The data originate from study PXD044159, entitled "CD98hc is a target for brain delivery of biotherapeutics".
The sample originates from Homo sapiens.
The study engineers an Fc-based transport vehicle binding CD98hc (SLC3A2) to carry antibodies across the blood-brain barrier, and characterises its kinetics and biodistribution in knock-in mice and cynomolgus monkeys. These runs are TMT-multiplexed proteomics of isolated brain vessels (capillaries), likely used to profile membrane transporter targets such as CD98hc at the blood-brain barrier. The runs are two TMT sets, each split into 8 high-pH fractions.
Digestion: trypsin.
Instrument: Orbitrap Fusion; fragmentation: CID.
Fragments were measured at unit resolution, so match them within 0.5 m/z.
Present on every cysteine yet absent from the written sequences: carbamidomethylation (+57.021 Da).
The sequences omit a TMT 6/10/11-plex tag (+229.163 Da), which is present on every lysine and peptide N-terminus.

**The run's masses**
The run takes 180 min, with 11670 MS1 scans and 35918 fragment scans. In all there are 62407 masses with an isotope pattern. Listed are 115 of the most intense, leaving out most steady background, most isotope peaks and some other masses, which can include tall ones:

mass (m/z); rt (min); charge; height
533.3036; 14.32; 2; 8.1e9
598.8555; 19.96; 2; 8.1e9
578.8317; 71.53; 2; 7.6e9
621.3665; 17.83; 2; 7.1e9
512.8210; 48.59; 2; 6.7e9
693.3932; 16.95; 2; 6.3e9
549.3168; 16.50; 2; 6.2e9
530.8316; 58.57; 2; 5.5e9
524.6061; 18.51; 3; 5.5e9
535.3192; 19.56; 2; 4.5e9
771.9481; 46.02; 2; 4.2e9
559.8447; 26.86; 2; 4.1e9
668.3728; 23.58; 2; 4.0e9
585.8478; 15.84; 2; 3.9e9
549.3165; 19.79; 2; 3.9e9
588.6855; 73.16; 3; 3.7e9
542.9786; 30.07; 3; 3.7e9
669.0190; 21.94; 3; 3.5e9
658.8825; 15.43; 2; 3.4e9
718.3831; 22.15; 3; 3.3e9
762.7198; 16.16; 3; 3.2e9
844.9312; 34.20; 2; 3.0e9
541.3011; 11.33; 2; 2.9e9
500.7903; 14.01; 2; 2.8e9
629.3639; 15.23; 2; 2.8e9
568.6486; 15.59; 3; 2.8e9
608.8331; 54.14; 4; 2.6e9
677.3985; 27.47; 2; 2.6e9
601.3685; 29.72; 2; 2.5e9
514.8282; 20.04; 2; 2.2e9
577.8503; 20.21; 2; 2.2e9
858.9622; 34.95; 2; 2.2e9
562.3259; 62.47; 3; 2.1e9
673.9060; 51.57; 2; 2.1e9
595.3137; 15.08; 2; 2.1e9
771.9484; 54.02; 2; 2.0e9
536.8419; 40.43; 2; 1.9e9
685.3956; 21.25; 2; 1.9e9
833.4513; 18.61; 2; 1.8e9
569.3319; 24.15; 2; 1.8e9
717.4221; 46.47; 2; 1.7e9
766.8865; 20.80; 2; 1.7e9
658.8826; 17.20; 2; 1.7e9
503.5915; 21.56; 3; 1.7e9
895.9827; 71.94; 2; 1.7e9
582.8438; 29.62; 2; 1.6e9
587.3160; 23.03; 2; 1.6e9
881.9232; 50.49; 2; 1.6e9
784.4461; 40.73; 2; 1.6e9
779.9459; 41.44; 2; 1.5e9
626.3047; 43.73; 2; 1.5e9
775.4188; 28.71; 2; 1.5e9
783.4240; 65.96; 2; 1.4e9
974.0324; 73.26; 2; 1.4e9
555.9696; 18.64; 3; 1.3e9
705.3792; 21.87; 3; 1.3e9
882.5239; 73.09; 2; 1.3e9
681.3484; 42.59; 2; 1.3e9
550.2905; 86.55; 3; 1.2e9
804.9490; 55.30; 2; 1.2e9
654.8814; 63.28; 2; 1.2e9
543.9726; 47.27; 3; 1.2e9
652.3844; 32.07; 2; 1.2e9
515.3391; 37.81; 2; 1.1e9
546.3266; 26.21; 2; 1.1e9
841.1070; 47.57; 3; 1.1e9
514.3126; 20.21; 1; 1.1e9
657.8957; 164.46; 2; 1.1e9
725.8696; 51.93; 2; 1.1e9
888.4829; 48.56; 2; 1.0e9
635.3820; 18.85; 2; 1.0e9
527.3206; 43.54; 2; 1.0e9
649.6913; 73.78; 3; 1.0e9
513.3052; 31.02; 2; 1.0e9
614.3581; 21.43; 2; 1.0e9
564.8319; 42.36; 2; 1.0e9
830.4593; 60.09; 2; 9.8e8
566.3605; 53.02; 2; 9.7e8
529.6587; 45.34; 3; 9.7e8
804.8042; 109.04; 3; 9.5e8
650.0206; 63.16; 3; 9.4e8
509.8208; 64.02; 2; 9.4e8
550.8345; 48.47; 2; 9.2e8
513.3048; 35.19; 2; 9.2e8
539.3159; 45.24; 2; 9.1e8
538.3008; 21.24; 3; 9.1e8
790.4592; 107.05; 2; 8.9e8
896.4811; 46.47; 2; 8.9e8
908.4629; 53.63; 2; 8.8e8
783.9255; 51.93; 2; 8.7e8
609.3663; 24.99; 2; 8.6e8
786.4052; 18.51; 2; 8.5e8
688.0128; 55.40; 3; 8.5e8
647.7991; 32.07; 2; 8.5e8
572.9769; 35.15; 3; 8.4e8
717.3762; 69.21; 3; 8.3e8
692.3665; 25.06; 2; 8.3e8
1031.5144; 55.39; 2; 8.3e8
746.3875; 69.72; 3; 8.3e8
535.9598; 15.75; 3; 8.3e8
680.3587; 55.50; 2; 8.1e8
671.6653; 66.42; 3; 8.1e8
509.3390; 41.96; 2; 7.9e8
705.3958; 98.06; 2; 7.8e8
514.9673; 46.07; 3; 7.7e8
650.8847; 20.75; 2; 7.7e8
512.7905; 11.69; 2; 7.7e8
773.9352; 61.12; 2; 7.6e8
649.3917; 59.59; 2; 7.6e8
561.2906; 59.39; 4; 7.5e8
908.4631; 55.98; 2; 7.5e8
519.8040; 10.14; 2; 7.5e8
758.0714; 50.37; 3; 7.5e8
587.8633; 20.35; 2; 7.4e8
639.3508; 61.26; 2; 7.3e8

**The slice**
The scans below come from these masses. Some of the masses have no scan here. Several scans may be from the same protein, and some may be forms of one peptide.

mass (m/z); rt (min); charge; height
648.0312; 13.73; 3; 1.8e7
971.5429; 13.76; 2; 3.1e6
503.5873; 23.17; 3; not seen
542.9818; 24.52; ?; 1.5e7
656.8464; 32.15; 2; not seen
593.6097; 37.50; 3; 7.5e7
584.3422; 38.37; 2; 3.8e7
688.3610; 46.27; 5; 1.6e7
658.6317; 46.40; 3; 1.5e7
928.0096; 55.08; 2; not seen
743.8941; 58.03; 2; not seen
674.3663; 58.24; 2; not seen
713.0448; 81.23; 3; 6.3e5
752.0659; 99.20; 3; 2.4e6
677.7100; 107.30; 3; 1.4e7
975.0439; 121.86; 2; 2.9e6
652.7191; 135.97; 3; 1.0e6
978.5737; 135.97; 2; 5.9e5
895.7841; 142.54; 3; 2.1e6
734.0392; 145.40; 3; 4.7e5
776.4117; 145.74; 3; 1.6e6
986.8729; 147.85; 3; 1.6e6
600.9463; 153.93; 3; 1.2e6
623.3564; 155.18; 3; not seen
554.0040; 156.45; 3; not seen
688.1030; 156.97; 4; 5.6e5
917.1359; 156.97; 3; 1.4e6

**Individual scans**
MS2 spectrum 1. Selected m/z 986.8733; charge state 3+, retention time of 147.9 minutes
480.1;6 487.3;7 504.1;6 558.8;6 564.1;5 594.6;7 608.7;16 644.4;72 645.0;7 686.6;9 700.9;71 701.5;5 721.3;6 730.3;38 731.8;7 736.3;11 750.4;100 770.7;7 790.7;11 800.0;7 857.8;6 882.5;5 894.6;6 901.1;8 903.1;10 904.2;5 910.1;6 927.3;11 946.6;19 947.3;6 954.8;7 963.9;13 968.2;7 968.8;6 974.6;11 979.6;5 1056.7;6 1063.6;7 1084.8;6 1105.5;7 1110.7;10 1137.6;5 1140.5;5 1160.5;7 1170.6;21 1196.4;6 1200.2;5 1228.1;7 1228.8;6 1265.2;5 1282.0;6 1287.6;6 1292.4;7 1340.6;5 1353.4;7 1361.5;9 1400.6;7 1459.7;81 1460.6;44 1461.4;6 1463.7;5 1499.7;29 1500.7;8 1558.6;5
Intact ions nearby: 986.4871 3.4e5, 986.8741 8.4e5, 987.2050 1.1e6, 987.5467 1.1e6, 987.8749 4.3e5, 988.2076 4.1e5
Match: RNIPPYFVALVPQEEELDDQK
Match confidence: 0.90
Protein: X-ray repair cross-complementing protein 6 (XRCC6, P12956)
Peaks accounted for: [(504.1, "y2"), (608.7, "b8^2"), (644.4, "b9^2"), (700.9, "b10^2"), (730.3, "y10^2"), (750.4, "b11^2"), (927.3, "b14^2"), (1056.7, "b16^2"), (1105.5, "y7"), (1170.6, "b18^2"), (1228.1, "b19^2"), (1287.6, "b9"), (1400.6, "b10"), (1459.7, "y10"), (1460.6, "y10 isotope"), (1499.7, "b11"), (1500.7, "b11 isotope"), (1558.6, "y11")]

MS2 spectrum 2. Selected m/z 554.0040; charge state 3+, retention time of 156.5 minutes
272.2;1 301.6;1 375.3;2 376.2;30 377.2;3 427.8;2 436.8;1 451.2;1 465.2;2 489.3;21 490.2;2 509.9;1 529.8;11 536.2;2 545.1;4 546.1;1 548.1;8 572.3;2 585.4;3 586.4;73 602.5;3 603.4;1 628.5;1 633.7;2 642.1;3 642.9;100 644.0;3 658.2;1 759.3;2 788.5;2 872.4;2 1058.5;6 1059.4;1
Match: ADIETIGEILK
Match confidence: 0.98
Protein: Heterogeneous nuclear ribonucleoprotein K (HNRNPK, P61978)
Peaks accounted for: [(376.2, "y1"), (377.2, "y1 isotope"), (489.3, "y2"), (490.2, "y2 isotope"), (529.8, "b8^2"), (548.1, "parent-H2O^3"), (585.4, "y3-NH3"), (586.4, "b9^2"), (602.5, "y3"), (603.4, "y3 isotope"), (642.9, "b10^2"), (759.3, "b5"), (788.5, "y5"), (872.4, "b6"), (1058.5, "b8"), (1059.4, "b8 isotope")]

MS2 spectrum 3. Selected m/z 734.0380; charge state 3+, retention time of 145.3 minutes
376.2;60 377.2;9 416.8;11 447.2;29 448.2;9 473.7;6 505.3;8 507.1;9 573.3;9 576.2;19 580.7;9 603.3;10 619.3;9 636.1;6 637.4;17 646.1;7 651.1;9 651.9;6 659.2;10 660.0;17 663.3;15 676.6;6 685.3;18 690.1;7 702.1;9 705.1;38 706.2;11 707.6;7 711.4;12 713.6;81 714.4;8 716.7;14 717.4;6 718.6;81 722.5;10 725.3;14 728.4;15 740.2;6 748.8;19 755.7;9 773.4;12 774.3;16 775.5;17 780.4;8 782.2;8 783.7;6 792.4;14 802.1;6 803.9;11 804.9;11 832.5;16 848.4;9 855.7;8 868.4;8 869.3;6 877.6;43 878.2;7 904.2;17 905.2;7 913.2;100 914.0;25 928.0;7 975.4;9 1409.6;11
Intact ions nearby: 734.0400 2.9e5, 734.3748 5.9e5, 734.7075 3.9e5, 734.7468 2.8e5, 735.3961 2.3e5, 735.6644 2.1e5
Match: TLESIMACCLSEEAK
Match confidence: 0.99
Protein: Guanine nucleotide-binding protein G(q) subunit alpha (GNAQ, P50148)
Peaks accounted for: [(376.2, "y1"), (377.2, "y1 isotope"), (447.2, "y2"), (448.2, "y2 isotope"), (573.3, "b3"), (576.2, "y3"), (705.1, "b10^2 or y4"), (748.8, "b11^2"), (773.4, "b5"), (774.3, "y5-H2O"), (792.4, "y5"), (803.9, "b12-H2O^2"), (868.4, "b13-H2O^2"), (877.6, "b13^2"), (913.2, "b14^2"), (975.4, "b7")]

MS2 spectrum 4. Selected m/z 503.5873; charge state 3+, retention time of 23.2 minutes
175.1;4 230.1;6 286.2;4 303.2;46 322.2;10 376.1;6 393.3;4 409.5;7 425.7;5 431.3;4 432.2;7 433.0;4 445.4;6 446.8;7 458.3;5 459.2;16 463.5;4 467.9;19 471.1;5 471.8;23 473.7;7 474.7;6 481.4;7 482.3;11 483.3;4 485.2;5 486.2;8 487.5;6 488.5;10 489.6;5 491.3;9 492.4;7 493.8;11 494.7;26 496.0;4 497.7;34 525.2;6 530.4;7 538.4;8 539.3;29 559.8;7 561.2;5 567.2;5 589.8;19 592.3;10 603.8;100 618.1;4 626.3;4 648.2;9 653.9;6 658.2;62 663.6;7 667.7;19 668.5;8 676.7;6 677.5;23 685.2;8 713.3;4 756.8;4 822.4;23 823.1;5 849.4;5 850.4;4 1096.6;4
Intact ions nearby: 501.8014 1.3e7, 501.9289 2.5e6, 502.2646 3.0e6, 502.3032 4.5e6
Match: RWASMSEEQR
Match confidence: 0.99
Protein: Tyrosine-protein kinase BAZ1B (BAZ1B, Q9UIG0)
Peaks accounted for: [(175.1, "y1"), (303.2, "y2"), (322.2, "b3^2"), (431.3, "b5^2"), (432.2, "y3"), (497.7, "parent-H2O^3"), (539.3, "b7^2"), (561.2, "y4"), (603.8, "b8^2"), (626.3, "b3-NH3"), (648.2, "y5"), (667.7, "b9^2")]

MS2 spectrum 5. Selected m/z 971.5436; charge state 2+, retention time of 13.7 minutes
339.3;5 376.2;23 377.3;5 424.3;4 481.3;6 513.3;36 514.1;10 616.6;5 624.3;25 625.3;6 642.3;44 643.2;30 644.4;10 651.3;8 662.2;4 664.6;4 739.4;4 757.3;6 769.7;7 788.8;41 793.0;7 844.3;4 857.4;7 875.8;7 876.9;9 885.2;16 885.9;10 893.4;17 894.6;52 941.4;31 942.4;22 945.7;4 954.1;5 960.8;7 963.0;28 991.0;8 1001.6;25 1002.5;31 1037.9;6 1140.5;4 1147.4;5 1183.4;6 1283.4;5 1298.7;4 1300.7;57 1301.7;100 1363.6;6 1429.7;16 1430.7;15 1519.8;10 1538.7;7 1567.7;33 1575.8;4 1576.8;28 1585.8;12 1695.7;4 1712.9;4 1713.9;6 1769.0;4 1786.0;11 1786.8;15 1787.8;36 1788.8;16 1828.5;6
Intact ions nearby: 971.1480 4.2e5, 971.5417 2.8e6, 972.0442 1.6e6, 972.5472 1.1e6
Match: HGGYKPSDEHK
Match confidence: 0.99
Protein: Creatine kinase B-type (CKB, P12277)
Peaks accounted for: [(339.3, "a1"), (376.2, "y1"), (377.3, "y1 isotope"), (424.3, "b2"), (481.3, "b3"), (513.3, "y2"), (624.3, "y3-H2O"), (642.3, "y3"), (739.4, "y4-H2O"), (757.3, "y4"), (788.8, "y10^2"), (844.3, "y5"), (941.4, "y6"), (942.4, "y6 isotope"), (1001.6, "b5"), (1298.7, "y7"), (1300.7, "b8"), (1429.7, "b9"), (1430.7, "b9 isotope"), (1538.7, "a10"), (1575.8, "y10")]

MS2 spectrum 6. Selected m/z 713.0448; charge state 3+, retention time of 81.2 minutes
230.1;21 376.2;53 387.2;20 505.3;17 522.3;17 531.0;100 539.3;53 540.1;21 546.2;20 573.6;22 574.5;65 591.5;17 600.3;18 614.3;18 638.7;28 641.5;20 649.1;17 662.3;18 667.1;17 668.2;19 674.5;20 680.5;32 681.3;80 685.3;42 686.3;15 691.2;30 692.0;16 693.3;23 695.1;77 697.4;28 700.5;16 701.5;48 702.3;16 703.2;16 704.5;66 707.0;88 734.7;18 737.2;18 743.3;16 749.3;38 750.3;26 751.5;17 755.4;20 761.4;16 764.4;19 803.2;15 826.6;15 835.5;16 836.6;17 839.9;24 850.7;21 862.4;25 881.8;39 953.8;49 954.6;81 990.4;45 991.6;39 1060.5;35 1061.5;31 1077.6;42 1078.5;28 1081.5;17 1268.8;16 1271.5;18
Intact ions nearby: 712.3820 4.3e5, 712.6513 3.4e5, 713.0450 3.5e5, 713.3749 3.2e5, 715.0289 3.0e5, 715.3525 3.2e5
Match: FSEGVLQSPSQDQEK
Match confidence: 0.80
Protein: 182 kDa tankyrase-1-binding protein (TNKS1BP1, Q9C0C2), if the peptide is right
Peaks accounted for: [(376.2, "y1"), (505.3, "y2"), (531.0, "y7^2"), (539.3, "b8^2"), (574.5, "y8^2"), (638.7, "y9^2"), (695.1, "y10^2"), (707.0, "parent-H2O^3"), (749.3, "b5"), (862.4, "b6"), (881.8, "b14^2"), (990.4, "b7"), (1060.5, "y7"), (1077.6, "b8"), (1078.5, "b8 isotope")]

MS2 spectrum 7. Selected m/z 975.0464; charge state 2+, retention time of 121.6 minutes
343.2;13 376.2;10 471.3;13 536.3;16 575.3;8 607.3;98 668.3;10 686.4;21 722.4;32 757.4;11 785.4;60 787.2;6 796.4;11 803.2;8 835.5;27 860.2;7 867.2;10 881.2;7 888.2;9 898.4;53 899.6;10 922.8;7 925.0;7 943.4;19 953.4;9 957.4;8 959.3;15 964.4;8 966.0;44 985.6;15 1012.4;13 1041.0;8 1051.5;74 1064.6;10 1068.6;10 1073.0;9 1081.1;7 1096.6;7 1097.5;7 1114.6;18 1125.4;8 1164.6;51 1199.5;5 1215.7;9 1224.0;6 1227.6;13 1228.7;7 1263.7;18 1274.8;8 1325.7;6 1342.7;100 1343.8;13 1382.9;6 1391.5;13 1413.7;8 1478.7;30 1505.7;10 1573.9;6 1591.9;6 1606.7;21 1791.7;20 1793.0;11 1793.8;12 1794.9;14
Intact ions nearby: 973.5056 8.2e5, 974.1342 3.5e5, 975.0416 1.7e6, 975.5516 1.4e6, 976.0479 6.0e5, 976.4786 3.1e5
Match: LQSQVISELDACK
Match confidence: 0.99
Protein: EMILIN-2 (EMILIN2, Q9BXX0)
Peaks accounted for: [(343.2, "b1"), (376.2, "y1"), (471.3, "b2"), (536.3, "y2"), (607.3, "y3"), (668.3, "b4-H2O"), (686.4, "b4"), (722.4, "y4"), (757.4, "a5"), (785.4, "b5"), (835.5, "y5"), (898.4, "b6"), (899.6, "b6 isotope"), (964.4, "y6"), (966.0, "parent-H2O^2"), (985.6, "b7"), (1051.5, "y7"), (1096.6, "b8-H2O"), (1114.6, "b8"), (1164.6, "y8"), (1227.6, "b9"), (1228.7, "b9 isotope"), (1263.7, "y9"), (1325.7, "b10-NH3"), (1342.7, "b10"), (1343.8, "b10 isotope"), (1413.7, "b11"), (1478.7, "y11"), (1573.9, "b12"), (1606.7, "y12")]

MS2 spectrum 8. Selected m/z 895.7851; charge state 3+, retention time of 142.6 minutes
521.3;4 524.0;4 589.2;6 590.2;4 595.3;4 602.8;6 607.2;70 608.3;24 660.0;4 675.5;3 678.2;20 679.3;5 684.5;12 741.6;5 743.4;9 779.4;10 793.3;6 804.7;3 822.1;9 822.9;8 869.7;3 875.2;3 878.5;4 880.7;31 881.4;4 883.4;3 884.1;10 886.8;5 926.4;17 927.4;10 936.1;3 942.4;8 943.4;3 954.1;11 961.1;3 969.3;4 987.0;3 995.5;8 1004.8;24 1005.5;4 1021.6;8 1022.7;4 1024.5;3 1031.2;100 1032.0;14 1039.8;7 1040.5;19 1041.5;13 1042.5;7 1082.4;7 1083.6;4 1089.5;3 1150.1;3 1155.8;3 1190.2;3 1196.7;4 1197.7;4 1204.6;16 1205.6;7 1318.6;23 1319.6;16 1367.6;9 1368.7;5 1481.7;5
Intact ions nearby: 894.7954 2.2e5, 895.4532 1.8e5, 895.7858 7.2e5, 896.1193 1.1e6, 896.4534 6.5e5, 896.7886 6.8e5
Match: VLVNDGDVYNPSTGVFTAPYDGR
Match confidence: 0.90
Protein: EMILIN-2 (EMILIN2, Q9BXX0)
Peaks accounted for: [(589.2, "y5-H2O"), (607.2, "y5"), (608.3, "y5 isotope"), (678.2, "y6"), (679.3, "y6 isotope"), (684.5, "y13^2"), (779.4, "y7"), (793.3, "b13-H2O^2"), (822.1, "b14-H2O^2"), (880.7, "b15^2"), (926.4, "y8"), (927.4, "y8 isotope"), (942.4, "b7"), (943.4, "b7 isotope"), (954.1, "b16^2"), (995.5, "b17-H2O^2"), (1004.8, "b17^2"), (1024.5, "b8-NH3"), (1031.2, "b18-H2O^2"), (1040.5, "b18^2"), (1082.4, "y10"), (1083.6, "y10 isotope"), (1204.6, "b9"), (1205.6, "b9 isotope"), (1318.6, "b10"), (1319.6, "b10 isotope"), (1367.6, "y13"), (1368.7, "y13 isotope"), (1481.7, "y14")]

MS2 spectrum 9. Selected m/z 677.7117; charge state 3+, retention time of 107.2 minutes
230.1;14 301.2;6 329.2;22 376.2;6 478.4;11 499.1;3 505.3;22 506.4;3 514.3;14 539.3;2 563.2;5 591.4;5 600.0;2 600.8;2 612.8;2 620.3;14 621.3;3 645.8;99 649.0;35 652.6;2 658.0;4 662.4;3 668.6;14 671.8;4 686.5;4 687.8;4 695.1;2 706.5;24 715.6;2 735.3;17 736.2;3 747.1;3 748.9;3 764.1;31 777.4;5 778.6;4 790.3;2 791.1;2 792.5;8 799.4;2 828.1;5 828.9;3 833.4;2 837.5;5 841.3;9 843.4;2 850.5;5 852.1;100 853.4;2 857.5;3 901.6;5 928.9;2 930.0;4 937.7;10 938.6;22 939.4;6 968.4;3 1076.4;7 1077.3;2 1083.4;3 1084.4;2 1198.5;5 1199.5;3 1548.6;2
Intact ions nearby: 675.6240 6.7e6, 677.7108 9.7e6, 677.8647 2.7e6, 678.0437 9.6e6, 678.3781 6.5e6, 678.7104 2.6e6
Match: VPLFIRPEDDDEK
Match confidence: 0.99
Protein: Integrin beta-4 (ITGB4, P16144)
Peaks accounted for: [(301.2, "a1"), (329.2, "b1"), (376.2, "y1"), (478.4, "b6^2"), (505.3, "y2"), (506.4, "y2 isotope"), (539.3, "b3"), (591.4, "b8^2"), (620.3, "y3"), (621.3, "y3 isotope"), (649.0, "b9^2"), (686.5, "b4"), (706.5, "b10^2"), (735.3, "y4"), (736.2, "y4 isotope"), (747.1, "y10^2"), (764.1, "b11^2"), (799.4, "b5"), (852.1, "y12^2"), (1076.4, "y7"), (1077.3, "y7 isotope")]

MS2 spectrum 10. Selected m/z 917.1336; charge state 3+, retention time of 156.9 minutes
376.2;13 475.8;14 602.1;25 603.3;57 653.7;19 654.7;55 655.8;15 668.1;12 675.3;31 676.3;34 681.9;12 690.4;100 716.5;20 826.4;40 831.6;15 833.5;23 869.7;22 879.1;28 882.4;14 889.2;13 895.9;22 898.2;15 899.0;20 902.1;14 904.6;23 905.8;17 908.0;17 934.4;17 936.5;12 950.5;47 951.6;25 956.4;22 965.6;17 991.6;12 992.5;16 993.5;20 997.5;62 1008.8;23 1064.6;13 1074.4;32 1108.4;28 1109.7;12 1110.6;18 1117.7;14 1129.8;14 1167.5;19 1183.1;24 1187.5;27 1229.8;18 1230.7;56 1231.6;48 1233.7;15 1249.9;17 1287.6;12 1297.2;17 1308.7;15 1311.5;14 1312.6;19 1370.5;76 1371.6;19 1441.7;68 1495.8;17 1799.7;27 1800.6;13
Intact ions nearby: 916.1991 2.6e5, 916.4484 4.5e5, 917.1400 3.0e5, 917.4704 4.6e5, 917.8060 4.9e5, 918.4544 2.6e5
Match: VTGDFEDDFDAPFNPHLNLK
Match confidence: 0.99
Protein: Rho GTPase-activating protein SYDE1 (SYDE1, Q6ZW31)
Peaks accounted for: [(376.2, "y1"), (475.8, "y6^2"), (602.1, "b4"), (603.3, "y3"), (654.7, "y9^2"), (690.4, "y10^2"), (716.5, "y4"), (879.1, "y13^2"), (936.5, "y14^2"), (950.5, "y6"), (951.6, "y6 isotope"), (993.5, "b7"), (1064.6, "y7"), (1074.4, "y16^2 or b17^2"), (1108.4, "b8"), (1187.5, "b19^2"), (1308.7, "y9"), (1370.5, "b10"), (1371.6, "b10 isotope"), (1441.7, "b11"), (1799.7, "b14"), (1800.6, "b14 isotope")]

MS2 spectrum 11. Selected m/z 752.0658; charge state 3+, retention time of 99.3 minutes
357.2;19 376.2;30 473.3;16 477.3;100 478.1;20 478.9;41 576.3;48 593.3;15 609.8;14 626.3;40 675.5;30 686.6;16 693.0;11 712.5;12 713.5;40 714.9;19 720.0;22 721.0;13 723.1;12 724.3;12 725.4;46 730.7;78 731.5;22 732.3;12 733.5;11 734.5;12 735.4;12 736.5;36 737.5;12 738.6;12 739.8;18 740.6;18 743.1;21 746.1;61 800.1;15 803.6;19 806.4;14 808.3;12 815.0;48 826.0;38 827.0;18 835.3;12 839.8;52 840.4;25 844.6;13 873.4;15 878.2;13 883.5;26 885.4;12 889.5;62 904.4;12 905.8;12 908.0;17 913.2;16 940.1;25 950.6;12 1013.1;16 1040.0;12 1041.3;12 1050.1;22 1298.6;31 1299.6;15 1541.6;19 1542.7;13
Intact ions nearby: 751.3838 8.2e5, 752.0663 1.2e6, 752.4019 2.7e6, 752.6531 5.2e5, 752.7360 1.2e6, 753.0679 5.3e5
Match: PIADSLGWNDAGDHVTK
Match confidence: 0.99
Protein: Glutamyl aminopeptidase (ENPEP, Q07075)
Peaks accounted for: [(357.2, "y4^2 or b5^2"), (376.2, "y1"), (477.3, "y2"), (478.1, "y2 isotope"), (478.9, "y7^2"), (576.3, "y3"), (593.3, "y9^2"), (626.3, "b4"), (686.6, "y10^2"), (713.5, "y4 or b5"), (714.9, "y11^2"), (746.1, "parent-H2O^3"), (815.0, "y13^2"), (839.8, "b14^2"), (883.5, "b7"), (885.4, "y6"), (889.5, "b15^2"), (908.0, "y15^2"), (940.1, "b16^2"), (1298.6, "b10"), (1299.6, "b10 isotope"), (1541.6, "b13 or y12")]

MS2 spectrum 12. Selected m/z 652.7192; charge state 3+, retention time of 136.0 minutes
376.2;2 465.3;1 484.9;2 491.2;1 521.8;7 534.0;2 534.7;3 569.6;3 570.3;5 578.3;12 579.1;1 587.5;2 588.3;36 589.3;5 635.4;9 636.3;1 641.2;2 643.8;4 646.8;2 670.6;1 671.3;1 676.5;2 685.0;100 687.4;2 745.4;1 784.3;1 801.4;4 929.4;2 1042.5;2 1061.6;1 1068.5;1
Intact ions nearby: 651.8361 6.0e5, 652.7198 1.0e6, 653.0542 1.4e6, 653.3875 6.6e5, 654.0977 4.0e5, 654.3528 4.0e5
Match: EVLASEAILNVPDK
Match confidence: 0.99
Protein: CWF19-like protein 1 (CWF19L1, Q69YN2)
Peaks accounted for: [(521.8, "b8^2"), (570.3, "y3-H2O"), (578.3, "b9^2"), (588.3, "y3"), (589.3, "y3 isotope"), (635.4, "b10^2"), (646.8, "parent-H2O^3"), (685.0, "b11^2"), (801.4, "y5"), (929.4, "b7"), (1042.5, "b8")]

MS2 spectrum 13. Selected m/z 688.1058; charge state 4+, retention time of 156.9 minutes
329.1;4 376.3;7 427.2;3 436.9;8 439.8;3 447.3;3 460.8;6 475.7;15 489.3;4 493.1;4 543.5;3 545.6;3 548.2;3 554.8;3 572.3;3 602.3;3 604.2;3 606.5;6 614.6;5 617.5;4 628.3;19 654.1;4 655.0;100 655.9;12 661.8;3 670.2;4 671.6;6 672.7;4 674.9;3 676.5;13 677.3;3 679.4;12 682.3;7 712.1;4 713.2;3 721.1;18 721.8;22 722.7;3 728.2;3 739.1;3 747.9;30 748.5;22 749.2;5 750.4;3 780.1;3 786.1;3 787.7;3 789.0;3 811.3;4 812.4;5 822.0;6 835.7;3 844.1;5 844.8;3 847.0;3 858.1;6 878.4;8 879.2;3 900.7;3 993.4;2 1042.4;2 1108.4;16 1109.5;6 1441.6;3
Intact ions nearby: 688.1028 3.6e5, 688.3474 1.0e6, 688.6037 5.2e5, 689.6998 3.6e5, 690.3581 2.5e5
Same neutral mass as scan 10, at another charge and at about the same time. Recurring here: that scan's b4, b7, b8, b11, y1, y6^2 and y9^2.
Match: VTGDFEDDFDAPFNPHLNLK
Match confidence: 0.99
Protein: Rho GTPase-activating protein SYDE1 (SYDE1, Q6ZW31)
Peaks accounted for: [(329.1, "b1"), (376.3, "y1"), (475.7, "y6^2"), (489.3, "y2"), (602.3, "b4"), (628.3, "b9^2"), (655.0, "y9^2"), (721.8, "b11^2"), (747.9, "y11^2"), (878.4, "b6"), (993.4, "b7"), (1108.4, "b8"), (1109.5, "b8 isotope"), (1441.6, "b11")]

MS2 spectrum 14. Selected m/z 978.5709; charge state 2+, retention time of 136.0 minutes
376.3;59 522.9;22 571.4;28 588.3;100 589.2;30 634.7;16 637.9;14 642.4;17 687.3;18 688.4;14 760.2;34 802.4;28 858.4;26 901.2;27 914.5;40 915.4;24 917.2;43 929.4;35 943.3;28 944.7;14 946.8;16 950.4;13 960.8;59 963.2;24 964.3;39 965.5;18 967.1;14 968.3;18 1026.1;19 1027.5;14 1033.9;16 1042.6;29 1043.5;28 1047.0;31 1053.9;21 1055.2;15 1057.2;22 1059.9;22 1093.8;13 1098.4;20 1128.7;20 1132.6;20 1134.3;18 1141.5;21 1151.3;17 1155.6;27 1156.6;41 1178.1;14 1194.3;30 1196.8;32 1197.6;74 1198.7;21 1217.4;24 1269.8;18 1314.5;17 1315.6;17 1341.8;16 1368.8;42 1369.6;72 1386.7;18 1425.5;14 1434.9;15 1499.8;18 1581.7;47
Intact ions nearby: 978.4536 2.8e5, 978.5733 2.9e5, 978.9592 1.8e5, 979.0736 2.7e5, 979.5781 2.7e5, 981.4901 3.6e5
Same neutral mass as scan 12, in a different charge state and at about the same time. Recurring here: scan 12's b7, b8 and y3.
Match: EVLASEAILNVPDK
Match confidence: 0.99
Protein: CWF19-like protein 1 (CWF19L1, Q69YN2)
Peaks accounted for: [(376.3, "y1"), (571.4, "b3"), (588.3, "y3"), (589.2, "y3 isotope"), (642.4, "b4"), (687.3, "y4"), (858.4, "b6"), (914.5, "y6"), (915.4, "y6 isotope"), (929.4, "b7"), (1027.5, "y7"), (1042.6, "b8"), (1155.6, "b9"), (1368.8, "b11")]

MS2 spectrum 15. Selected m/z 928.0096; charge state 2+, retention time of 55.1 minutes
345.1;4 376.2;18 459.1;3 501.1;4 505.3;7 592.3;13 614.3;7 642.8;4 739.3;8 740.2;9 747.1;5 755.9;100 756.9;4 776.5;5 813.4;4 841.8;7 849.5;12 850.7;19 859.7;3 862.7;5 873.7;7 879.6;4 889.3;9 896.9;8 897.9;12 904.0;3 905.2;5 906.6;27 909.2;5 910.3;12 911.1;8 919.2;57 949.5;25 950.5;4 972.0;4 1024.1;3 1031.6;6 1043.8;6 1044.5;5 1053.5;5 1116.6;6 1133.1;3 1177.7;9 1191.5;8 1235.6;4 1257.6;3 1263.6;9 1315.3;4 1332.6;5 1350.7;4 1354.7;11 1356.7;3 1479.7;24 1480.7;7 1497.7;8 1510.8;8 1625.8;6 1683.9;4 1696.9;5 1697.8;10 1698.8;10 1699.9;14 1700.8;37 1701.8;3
Match: DRYGGQPLFSEK
Match confidence: 0.99
Protein: Heterogeneous nuclear ribonucleoprotein U-like protein 2 (HNRNPUL2, Q1KMD3)
Peaks accounted for: [(345.1, "b1"), (376.2, "y1"), (501.1, "b2"), (505.3, "y2"), (592.3, "y3"), (739.3, "y4"), (740.2, "b11^2"), (755.9, "y11^2"), (889.3, "b6-NH3"), (906.6, "b6"), (919.2, "parent-H2O^2"), (949.5, "y6"), (950.5, "y6 isotope"), (1191.5, "y9"), (1235.6, "a9"), (1263.6, "b9"), (1332.6, "b10-H2O"), (1350.7, "b10"), (1354.7, "y10"), (1479.7, "b11"), (1480.7, "b11 isotope"), (1510.8, "y11")]

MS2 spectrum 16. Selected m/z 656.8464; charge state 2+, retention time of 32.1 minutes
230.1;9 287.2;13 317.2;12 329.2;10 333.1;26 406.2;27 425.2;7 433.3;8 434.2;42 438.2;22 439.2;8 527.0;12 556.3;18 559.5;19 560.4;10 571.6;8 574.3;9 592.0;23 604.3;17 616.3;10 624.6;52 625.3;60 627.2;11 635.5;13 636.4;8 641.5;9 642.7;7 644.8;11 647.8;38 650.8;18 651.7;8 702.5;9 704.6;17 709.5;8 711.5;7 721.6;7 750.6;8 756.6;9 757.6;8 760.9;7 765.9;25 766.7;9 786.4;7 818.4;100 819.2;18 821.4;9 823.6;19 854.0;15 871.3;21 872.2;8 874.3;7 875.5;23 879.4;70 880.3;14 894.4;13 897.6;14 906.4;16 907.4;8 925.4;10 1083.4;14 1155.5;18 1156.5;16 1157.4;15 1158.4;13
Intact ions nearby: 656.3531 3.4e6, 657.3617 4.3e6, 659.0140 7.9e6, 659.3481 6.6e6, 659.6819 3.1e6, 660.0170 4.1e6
Match: GFP(ox)GPP(ox)GPP(ox)GR
Match confidence: 0.50
Not ruled out: GFP(ox)GPP(ox)GP(ox)PGR - 0.20
Positional isomers that this scan does not fully resolve.
Protein: Collagen alpha-5(IV) chain (COL4A5, P29400), if the peptide is right
Peaks accounted for, assuming the first: [(287.2, "b1"), (406.2, "a2"), (425.2, "y4-NH3"), (434.2, "b2"), (604.3, "b4"), (647.8, "parent-H2O^2"), (709.5, "y7"), (786.4, "a6"), (871.3, "b7"), (872.2, "b7 isotope"), (879.4, "y9"), (880.3, "y9 isotope")]

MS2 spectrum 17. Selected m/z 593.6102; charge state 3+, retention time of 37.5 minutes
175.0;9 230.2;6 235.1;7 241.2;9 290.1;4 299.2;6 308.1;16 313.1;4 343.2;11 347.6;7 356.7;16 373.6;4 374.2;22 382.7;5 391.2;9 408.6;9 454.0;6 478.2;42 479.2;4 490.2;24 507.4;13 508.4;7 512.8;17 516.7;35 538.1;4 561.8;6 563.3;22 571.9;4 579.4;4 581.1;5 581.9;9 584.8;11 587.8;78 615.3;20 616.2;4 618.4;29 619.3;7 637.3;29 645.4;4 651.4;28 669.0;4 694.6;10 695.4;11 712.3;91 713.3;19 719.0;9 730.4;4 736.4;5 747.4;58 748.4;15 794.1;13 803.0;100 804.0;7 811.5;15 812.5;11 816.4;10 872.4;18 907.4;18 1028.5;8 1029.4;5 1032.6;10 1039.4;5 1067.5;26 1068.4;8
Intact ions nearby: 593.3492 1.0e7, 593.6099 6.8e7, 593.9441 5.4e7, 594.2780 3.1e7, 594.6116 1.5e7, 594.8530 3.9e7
Match: LFQECCPHSTDR
Match confidence: 0.99
Protein: Heterogeneous nuclear ribonucleoprotein K (HNRNPK, P61978)
Peaks accounted for: [(175.0, "y1"), (290.1, "y2"), (308.1, "y5^2"), (343.2, "b1"), (347.6, "y6-H2O^2"), (356.7, "y6^2"), (374.2, "y3-NH3 or b4^2"), (391.2, "y3"), (478.2, "y4"), (479.2, "y4 isotope"), (490.2, "b2"), (516.7, "y8^2"), (581.1, "y9^2"), (587.8, "parent-H2O^3"), (615.3, "y5"), (616.2, "y5 isotope"), (618.4, "b3"), (619.3, "b3 isotope"), (645.4, "y10^2"), (651.4, "b8^2"), (712.3, "y6"), (713.3, "y6 isotope"), (719.0, "y11^2"), (730.4, "b4-NH3"), (736.4, "b10-H2O^2"), (747.4, "b4"), (748.4, "b4 isotope"), (803.0, "b11^2"), (872.4, "y7"), (907.4, "b5"), (1067.5, "b6"), (1068.4, "b6 isotope")]

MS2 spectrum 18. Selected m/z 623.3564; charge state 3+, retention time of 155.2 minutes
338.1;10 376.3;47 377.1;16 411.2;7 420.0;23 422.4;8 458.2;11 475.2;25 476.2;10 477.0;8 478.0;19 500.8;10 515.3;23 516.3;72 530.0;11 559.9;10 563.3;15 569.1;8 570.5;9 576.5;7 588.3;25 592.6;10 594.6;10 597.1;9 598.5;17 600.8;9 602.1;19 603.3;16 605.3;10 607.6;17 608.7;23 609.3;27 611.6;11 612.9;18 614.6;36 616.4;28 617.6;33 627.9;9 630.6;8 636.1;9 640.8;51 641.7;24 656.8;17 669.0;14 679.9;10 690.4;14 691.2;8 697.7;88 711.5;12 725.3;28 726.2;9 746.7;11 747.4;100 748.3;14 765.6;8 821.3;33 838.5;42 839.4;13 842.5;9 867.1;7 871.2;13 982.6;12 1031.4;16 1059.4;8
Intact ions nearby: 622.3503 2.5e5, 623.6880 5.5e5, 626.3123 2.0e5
Match: DNGEPVIYYLVK
Match confidence: 0.98
Protein: Chromodomain-helicase-DNA-binding protein 8 (CHD8, Q9HCK8)
Peaks accounted for: [(376.3, "y1"), (475.2, "y2"), (476.2, "y2 isotope"), (478.0, "b7^2"), (516.3, "b3"), (588.3, "y3"), (617.6, "parent-H2O^3"), (640.8, "b9^2"), (697.7, "b10^2"), (725.3, "b5-NH3"), (726.2, "b5-NH3 isotope"), (747.4, "b11^2")]

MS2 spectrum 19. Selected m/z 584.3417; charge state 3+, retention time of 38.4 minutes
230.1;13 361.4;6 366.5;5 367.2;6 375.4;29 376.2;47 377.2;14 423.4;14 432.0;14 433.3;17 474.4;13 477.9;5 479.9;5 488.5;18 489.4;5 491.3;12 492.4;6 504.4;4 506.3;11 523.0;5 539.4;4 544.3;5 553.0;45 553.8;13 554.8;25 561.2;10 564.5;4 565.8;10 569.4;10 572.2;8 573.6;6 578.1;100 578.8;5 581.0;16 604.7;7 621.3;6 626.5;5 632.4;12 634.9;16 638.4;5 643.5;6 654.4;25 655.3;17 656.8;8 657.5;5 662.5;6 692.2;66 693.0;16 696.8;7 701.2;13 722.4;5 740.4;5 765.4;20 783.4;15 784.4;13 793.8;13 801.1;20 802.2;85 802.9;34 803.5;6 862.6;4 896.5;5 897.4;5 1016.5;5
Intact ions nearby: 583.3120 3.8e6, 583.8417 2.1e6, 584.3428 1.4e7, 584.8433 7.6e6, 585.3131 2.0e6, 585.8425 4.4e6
Match: EMNEREKK
Match confidence: 0.55
Protein: 1-phosphatidylinositol 4,5-bisphosphate phosphodiesterase beta-3 (PLCB3, Q01970), if the peptide is right
Peaks accounted for: [(376.2, "y1"), (377.2, "y1 isotope"), (432.0, "y3^2"), (696.8, "y7^2"), (862.6, "y3")]

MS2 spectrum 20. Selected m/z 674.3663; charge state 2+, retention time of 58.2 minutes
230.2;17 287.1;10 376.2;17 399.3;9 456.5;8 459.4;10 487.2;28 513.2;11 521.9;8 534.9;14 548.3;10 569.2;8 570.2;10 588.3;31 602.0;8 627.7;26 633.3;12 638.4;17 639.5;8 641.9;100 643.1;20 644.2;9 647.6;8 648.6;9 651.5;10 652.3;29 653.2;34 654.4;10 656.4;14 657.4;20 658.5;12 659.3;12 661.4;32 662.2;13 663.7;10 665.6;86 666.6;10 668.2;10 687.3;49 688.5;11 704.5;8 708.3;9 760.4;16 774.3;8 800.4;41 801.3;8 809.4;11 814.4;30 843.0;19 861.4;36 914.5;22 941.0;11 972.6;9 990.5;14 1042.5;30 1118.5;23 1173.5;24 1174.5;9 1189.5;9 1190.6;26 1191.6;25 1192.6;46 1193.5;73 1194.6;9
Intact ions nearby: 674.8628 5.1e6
Match: GAETVLNQMR
Match confidence: 0.99
Protein: Heterogeneous nuclear ribonucleoprotein U-like protein 2 (HNRNPUL2, Q1KMD3)
Peaks accounted for: [(287.1, "b1"), (487.2, "b3"), (548.3, "y4"), (570.2, "b4-H2O"), (588.3, "b4"), (661.4, "y5"), (662.2, "y5 isotope"), (665.6, "parent-H2O^2"), (687.3, "b5"), (688.5, "b5 isotope"), (760.4, "y6"), (800.4, "b6"), (801.3, "b6 isotope"), (861.4, "y7"), (914.5, "b7"), (990.5, "y8"), (1042.5, "b8"), (1173.5, "b9"), (1174.5, "b9 isotope")]

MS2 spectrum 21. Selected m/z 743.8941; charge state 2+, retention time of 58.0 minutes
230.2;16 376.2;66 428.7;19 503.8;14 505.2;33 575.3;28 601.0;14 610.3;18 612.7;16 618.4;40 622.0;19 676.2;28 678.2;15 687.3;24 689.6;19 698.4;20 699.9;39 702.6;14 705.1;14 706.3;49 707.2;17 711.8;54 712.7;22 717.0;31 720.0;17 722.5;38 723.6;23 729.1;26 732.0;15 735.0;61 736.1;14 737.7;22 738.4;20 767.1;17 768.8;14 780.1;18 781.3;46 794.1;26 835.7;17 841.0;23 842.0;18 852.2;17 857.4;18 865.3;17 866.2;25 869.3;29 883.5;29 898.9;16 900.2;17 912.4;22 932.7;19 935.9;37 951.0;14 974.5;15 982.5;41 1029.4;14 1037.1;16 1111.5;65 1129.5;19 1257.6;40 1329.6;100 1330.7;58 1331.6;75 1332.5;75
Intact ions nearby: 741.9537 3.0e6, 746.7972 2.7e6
Match: GCQMYLEK
Match confidence: 0.99
Protein: Glutamyl aminopeptidase (ENPEP, Q07075)
Peaks accounted for: [(376.2, "y1"), (505.2, "y2"), (575.3, "b3"), (601.0, "y7^2"), (618.4, "y3"), (706.3, "b4"), (707.2, "b4 isotope"), (735.0, "parent-H2O^2"), (781.3, "y4"), (852.2, "b5-NH3"), (869.3, "b5"), (912.4, "y5"), (982.5, "b6"), (1111.5, "b7")]

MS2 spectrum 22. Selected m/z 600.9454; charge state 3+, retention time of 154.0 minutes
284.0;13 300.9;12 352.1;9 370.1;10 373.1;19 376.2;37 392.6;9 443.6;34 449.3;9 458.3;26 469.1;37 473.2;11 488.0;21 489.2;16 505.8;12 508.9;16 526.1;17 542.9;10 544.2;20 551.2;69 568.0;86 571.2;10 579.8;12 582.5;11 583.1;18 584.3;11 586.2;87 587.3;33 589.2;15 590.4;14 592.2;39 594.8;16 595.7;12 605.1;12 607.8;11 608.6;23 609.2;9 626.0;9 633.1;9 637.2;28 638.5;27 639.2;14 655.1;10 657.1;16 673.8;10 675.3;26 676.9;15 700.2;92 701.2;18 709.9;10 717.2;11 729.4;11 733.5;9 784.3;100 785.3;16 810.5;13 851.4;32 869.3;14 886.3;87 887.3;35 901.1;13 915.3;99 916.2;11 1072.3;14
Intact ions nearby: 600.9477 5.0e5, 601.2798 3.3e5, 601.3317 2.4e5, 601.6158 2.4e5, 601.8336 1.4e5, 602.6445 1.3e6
Match: DYEFMWNPHLGY
Match confidence: 0.99
Protein: Creatine kinase B-type (CKB, P12277)
Peaks accounted for: [(352.1, "y3"), (443.6, "y7^2"), (489.2, "y4"), (551.2, "b6^2"), (583.1, "y9^2"), (586.2, "y5"), (587.3, "y5 isotope"), (609.2, "a3"), (637.2, "b3"), (700.2, "y6"), (701.2, "y6 isotope"), (784.3, "b4"), (785.3, "b4 isotope"), (810.5, "b11^2"), (886.3, "y7"), (887.3, "y7 isotope"), (915.3, "b5"), (916.2, "b5 isotope")]

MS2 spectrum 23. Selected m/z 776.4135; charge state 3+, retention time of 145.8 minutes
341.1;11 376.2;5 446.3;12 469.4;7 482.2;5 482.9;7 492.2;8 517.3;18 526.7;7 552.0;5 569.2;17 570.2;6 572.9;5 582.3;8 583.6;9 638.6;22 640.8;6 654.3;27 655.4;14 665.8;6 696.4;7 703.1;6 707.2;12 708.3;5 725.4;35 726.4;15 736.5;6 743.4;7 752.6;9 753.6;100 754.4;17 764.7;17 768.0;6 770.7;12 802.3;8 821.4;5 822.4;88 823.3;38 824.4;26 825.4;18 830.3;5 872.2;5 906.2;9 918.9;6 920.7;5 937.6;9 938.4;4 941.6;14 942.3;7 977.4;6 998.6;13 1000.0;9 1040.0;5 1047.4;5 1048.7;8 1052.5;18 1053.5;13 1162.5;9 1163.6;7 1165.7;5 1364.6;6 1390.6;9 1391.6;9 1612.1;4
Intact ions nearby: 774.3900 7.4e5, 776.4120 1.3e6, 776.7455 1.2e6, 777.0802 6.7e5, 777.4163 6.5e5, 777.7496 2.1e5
Match: VYSQDPQDLDIVAHALTGR
Match confidence: 0.99
Protein: Rho GTPase-activating protein 31 (ARHGAP31, Q2M1Z3)
Peaks accounted for: [(446.3, "y4"), (469.4, "y9^2"), (492.2, "b2"), (517.3, "y5"), (526.7, "y10^2"), (583.6, "y11^2"), (638.6, "b9^2"), (640.8, "y12^2"), (654.3, "y6"), (655.4, "y6 isotope"), (707.2, "b4 or y7-H2O"), (725.4, "y7"), (726.4, "y7 isotope"), (743.4, "b11-H2O^2"), (752.6, "b11^2"), (753.6, "y14^2"), (770.7, "parent-H2O^3"), (822.4, "b5"), (823.3, "b5 isotope"), (906.2, "b14^2"), (937.6, "y9"), (938.4, "y9 isotope"), (941.6, "b15^2"), (1000.0, "y18^2"), (1047.4, "b7"), (1048.7, "b17^2"), (1052.5, "y10"), (1053.5, "y10 isotope"), (1162.5, "b8"), (1163.6, "b8 isotope"), (1165.7, "y11"), (1390.6, "b10"), (1391.6, "y13-NH3")]

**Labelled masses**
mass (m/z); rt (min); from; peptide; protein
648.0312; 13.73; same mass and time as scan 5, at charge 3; HGGYKPSDEHK; CKB
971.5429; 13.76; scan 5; HGGYKPSDEHK; CKB
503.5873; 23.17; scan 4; RWASMSEEQR; BAZ1B
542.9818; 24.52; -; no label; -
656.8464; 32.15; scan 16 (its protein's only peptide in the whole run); GFP(ox)GPP(ox)GPP(ox)GR (only a guess); COL4A5, if the peptide is right (rests on one peptide)
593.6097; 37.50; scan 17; LFQECCPHSTDR; HNRNPK
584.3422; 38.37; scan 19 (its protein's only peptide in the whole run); EMNEREKK (uncertain); PLCB3, if the peptide is right (rests on one peptide)
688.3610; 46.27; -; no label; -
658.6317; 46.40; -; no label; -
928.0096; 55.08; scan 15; DRYGGQPLFSEK; HNRNPUL2
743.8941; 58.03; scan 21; GCQMYLEK; ENPEP
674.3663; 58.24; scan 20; GAETVLNQMR; HNRNPUL2
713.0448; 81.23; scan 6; FSEGVLQSPSQDQEK (uncertain); TNKS1BP1, if the peptide is right
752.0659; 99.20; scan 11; PIADSLGWNDAGDHVTK; ENPEP
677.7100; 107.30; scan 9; VPLFIRPEDDDEK; ITGB4
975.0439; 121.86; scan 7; LQSQVISELDACK; EMILIN2
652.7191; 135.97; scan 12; EVLASEAILNVPDK; CWF19L1
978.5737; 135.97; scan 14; EVLASEAILNVPDK; CWF19L1
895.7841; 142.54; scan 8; VLVNDGDVYNPSTGVFTAPYDGR; EMILIN2
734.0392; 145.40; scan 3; TLESIMACCLSEEAK; GNAQ
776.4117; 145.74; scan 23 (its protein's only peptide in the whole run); VYSQDPQDLDIVAHALTGR; ARHGAP31 (rests on one peptide)
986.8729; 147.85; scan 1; RNIPPYFVALVPQEEELDDQK; XRCC6
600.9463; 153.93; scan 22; DYEFMWNPHLGY; CKB
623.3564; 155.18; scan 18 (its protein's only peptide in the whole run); DNGEPVIYYLVK; CHD8 (rests on one peptide)
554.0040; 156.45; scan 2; ADIETIGEILK; HNRNPK
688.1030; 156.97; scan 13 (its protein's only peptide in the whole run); VTGDFEDDFDAPFNPHLNLK; SYDE1 (rests on one peptide)
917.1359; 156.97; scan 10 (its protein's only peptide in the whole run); VTGDFEDDFDAPFNPHLNLK; SYDE1 (rests on one peptide)

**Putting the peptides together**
- Scans 2 and 17: 2 peptides of Heterogeneous nuclear ribonucleoprotein K (HNRNPK, P61978). These scans cover residues 92-102 and 180-191 of its 463 residues.
- Scans 5 and 22: 2 peptides of Creatine kinase B-type (CKB, P12277). These scans cover residues 97-107 and 268-279 of its 381 residues.
- Scans 7 and 8: 2 peptides of EMILIN-2 (EMILIN2, Q9BXX0). These scans cover residues 677-689 and 929-951 of its 1053 residues.
- Scans 11 and 21: 2 peptides of Glutamyl aminopeptidase (ENPEP, Q07075). These scans cover residues 501-508 and 726-742 of its 957 residues.
- Scans 15 and 20: 2 peptides of Heterogeneous nuclear ribonucleoprotein U-like protein 2 (HNRNPUL2, Q1KMD3). These scans cover residues 262-273 and 485-494 of its 747 residues.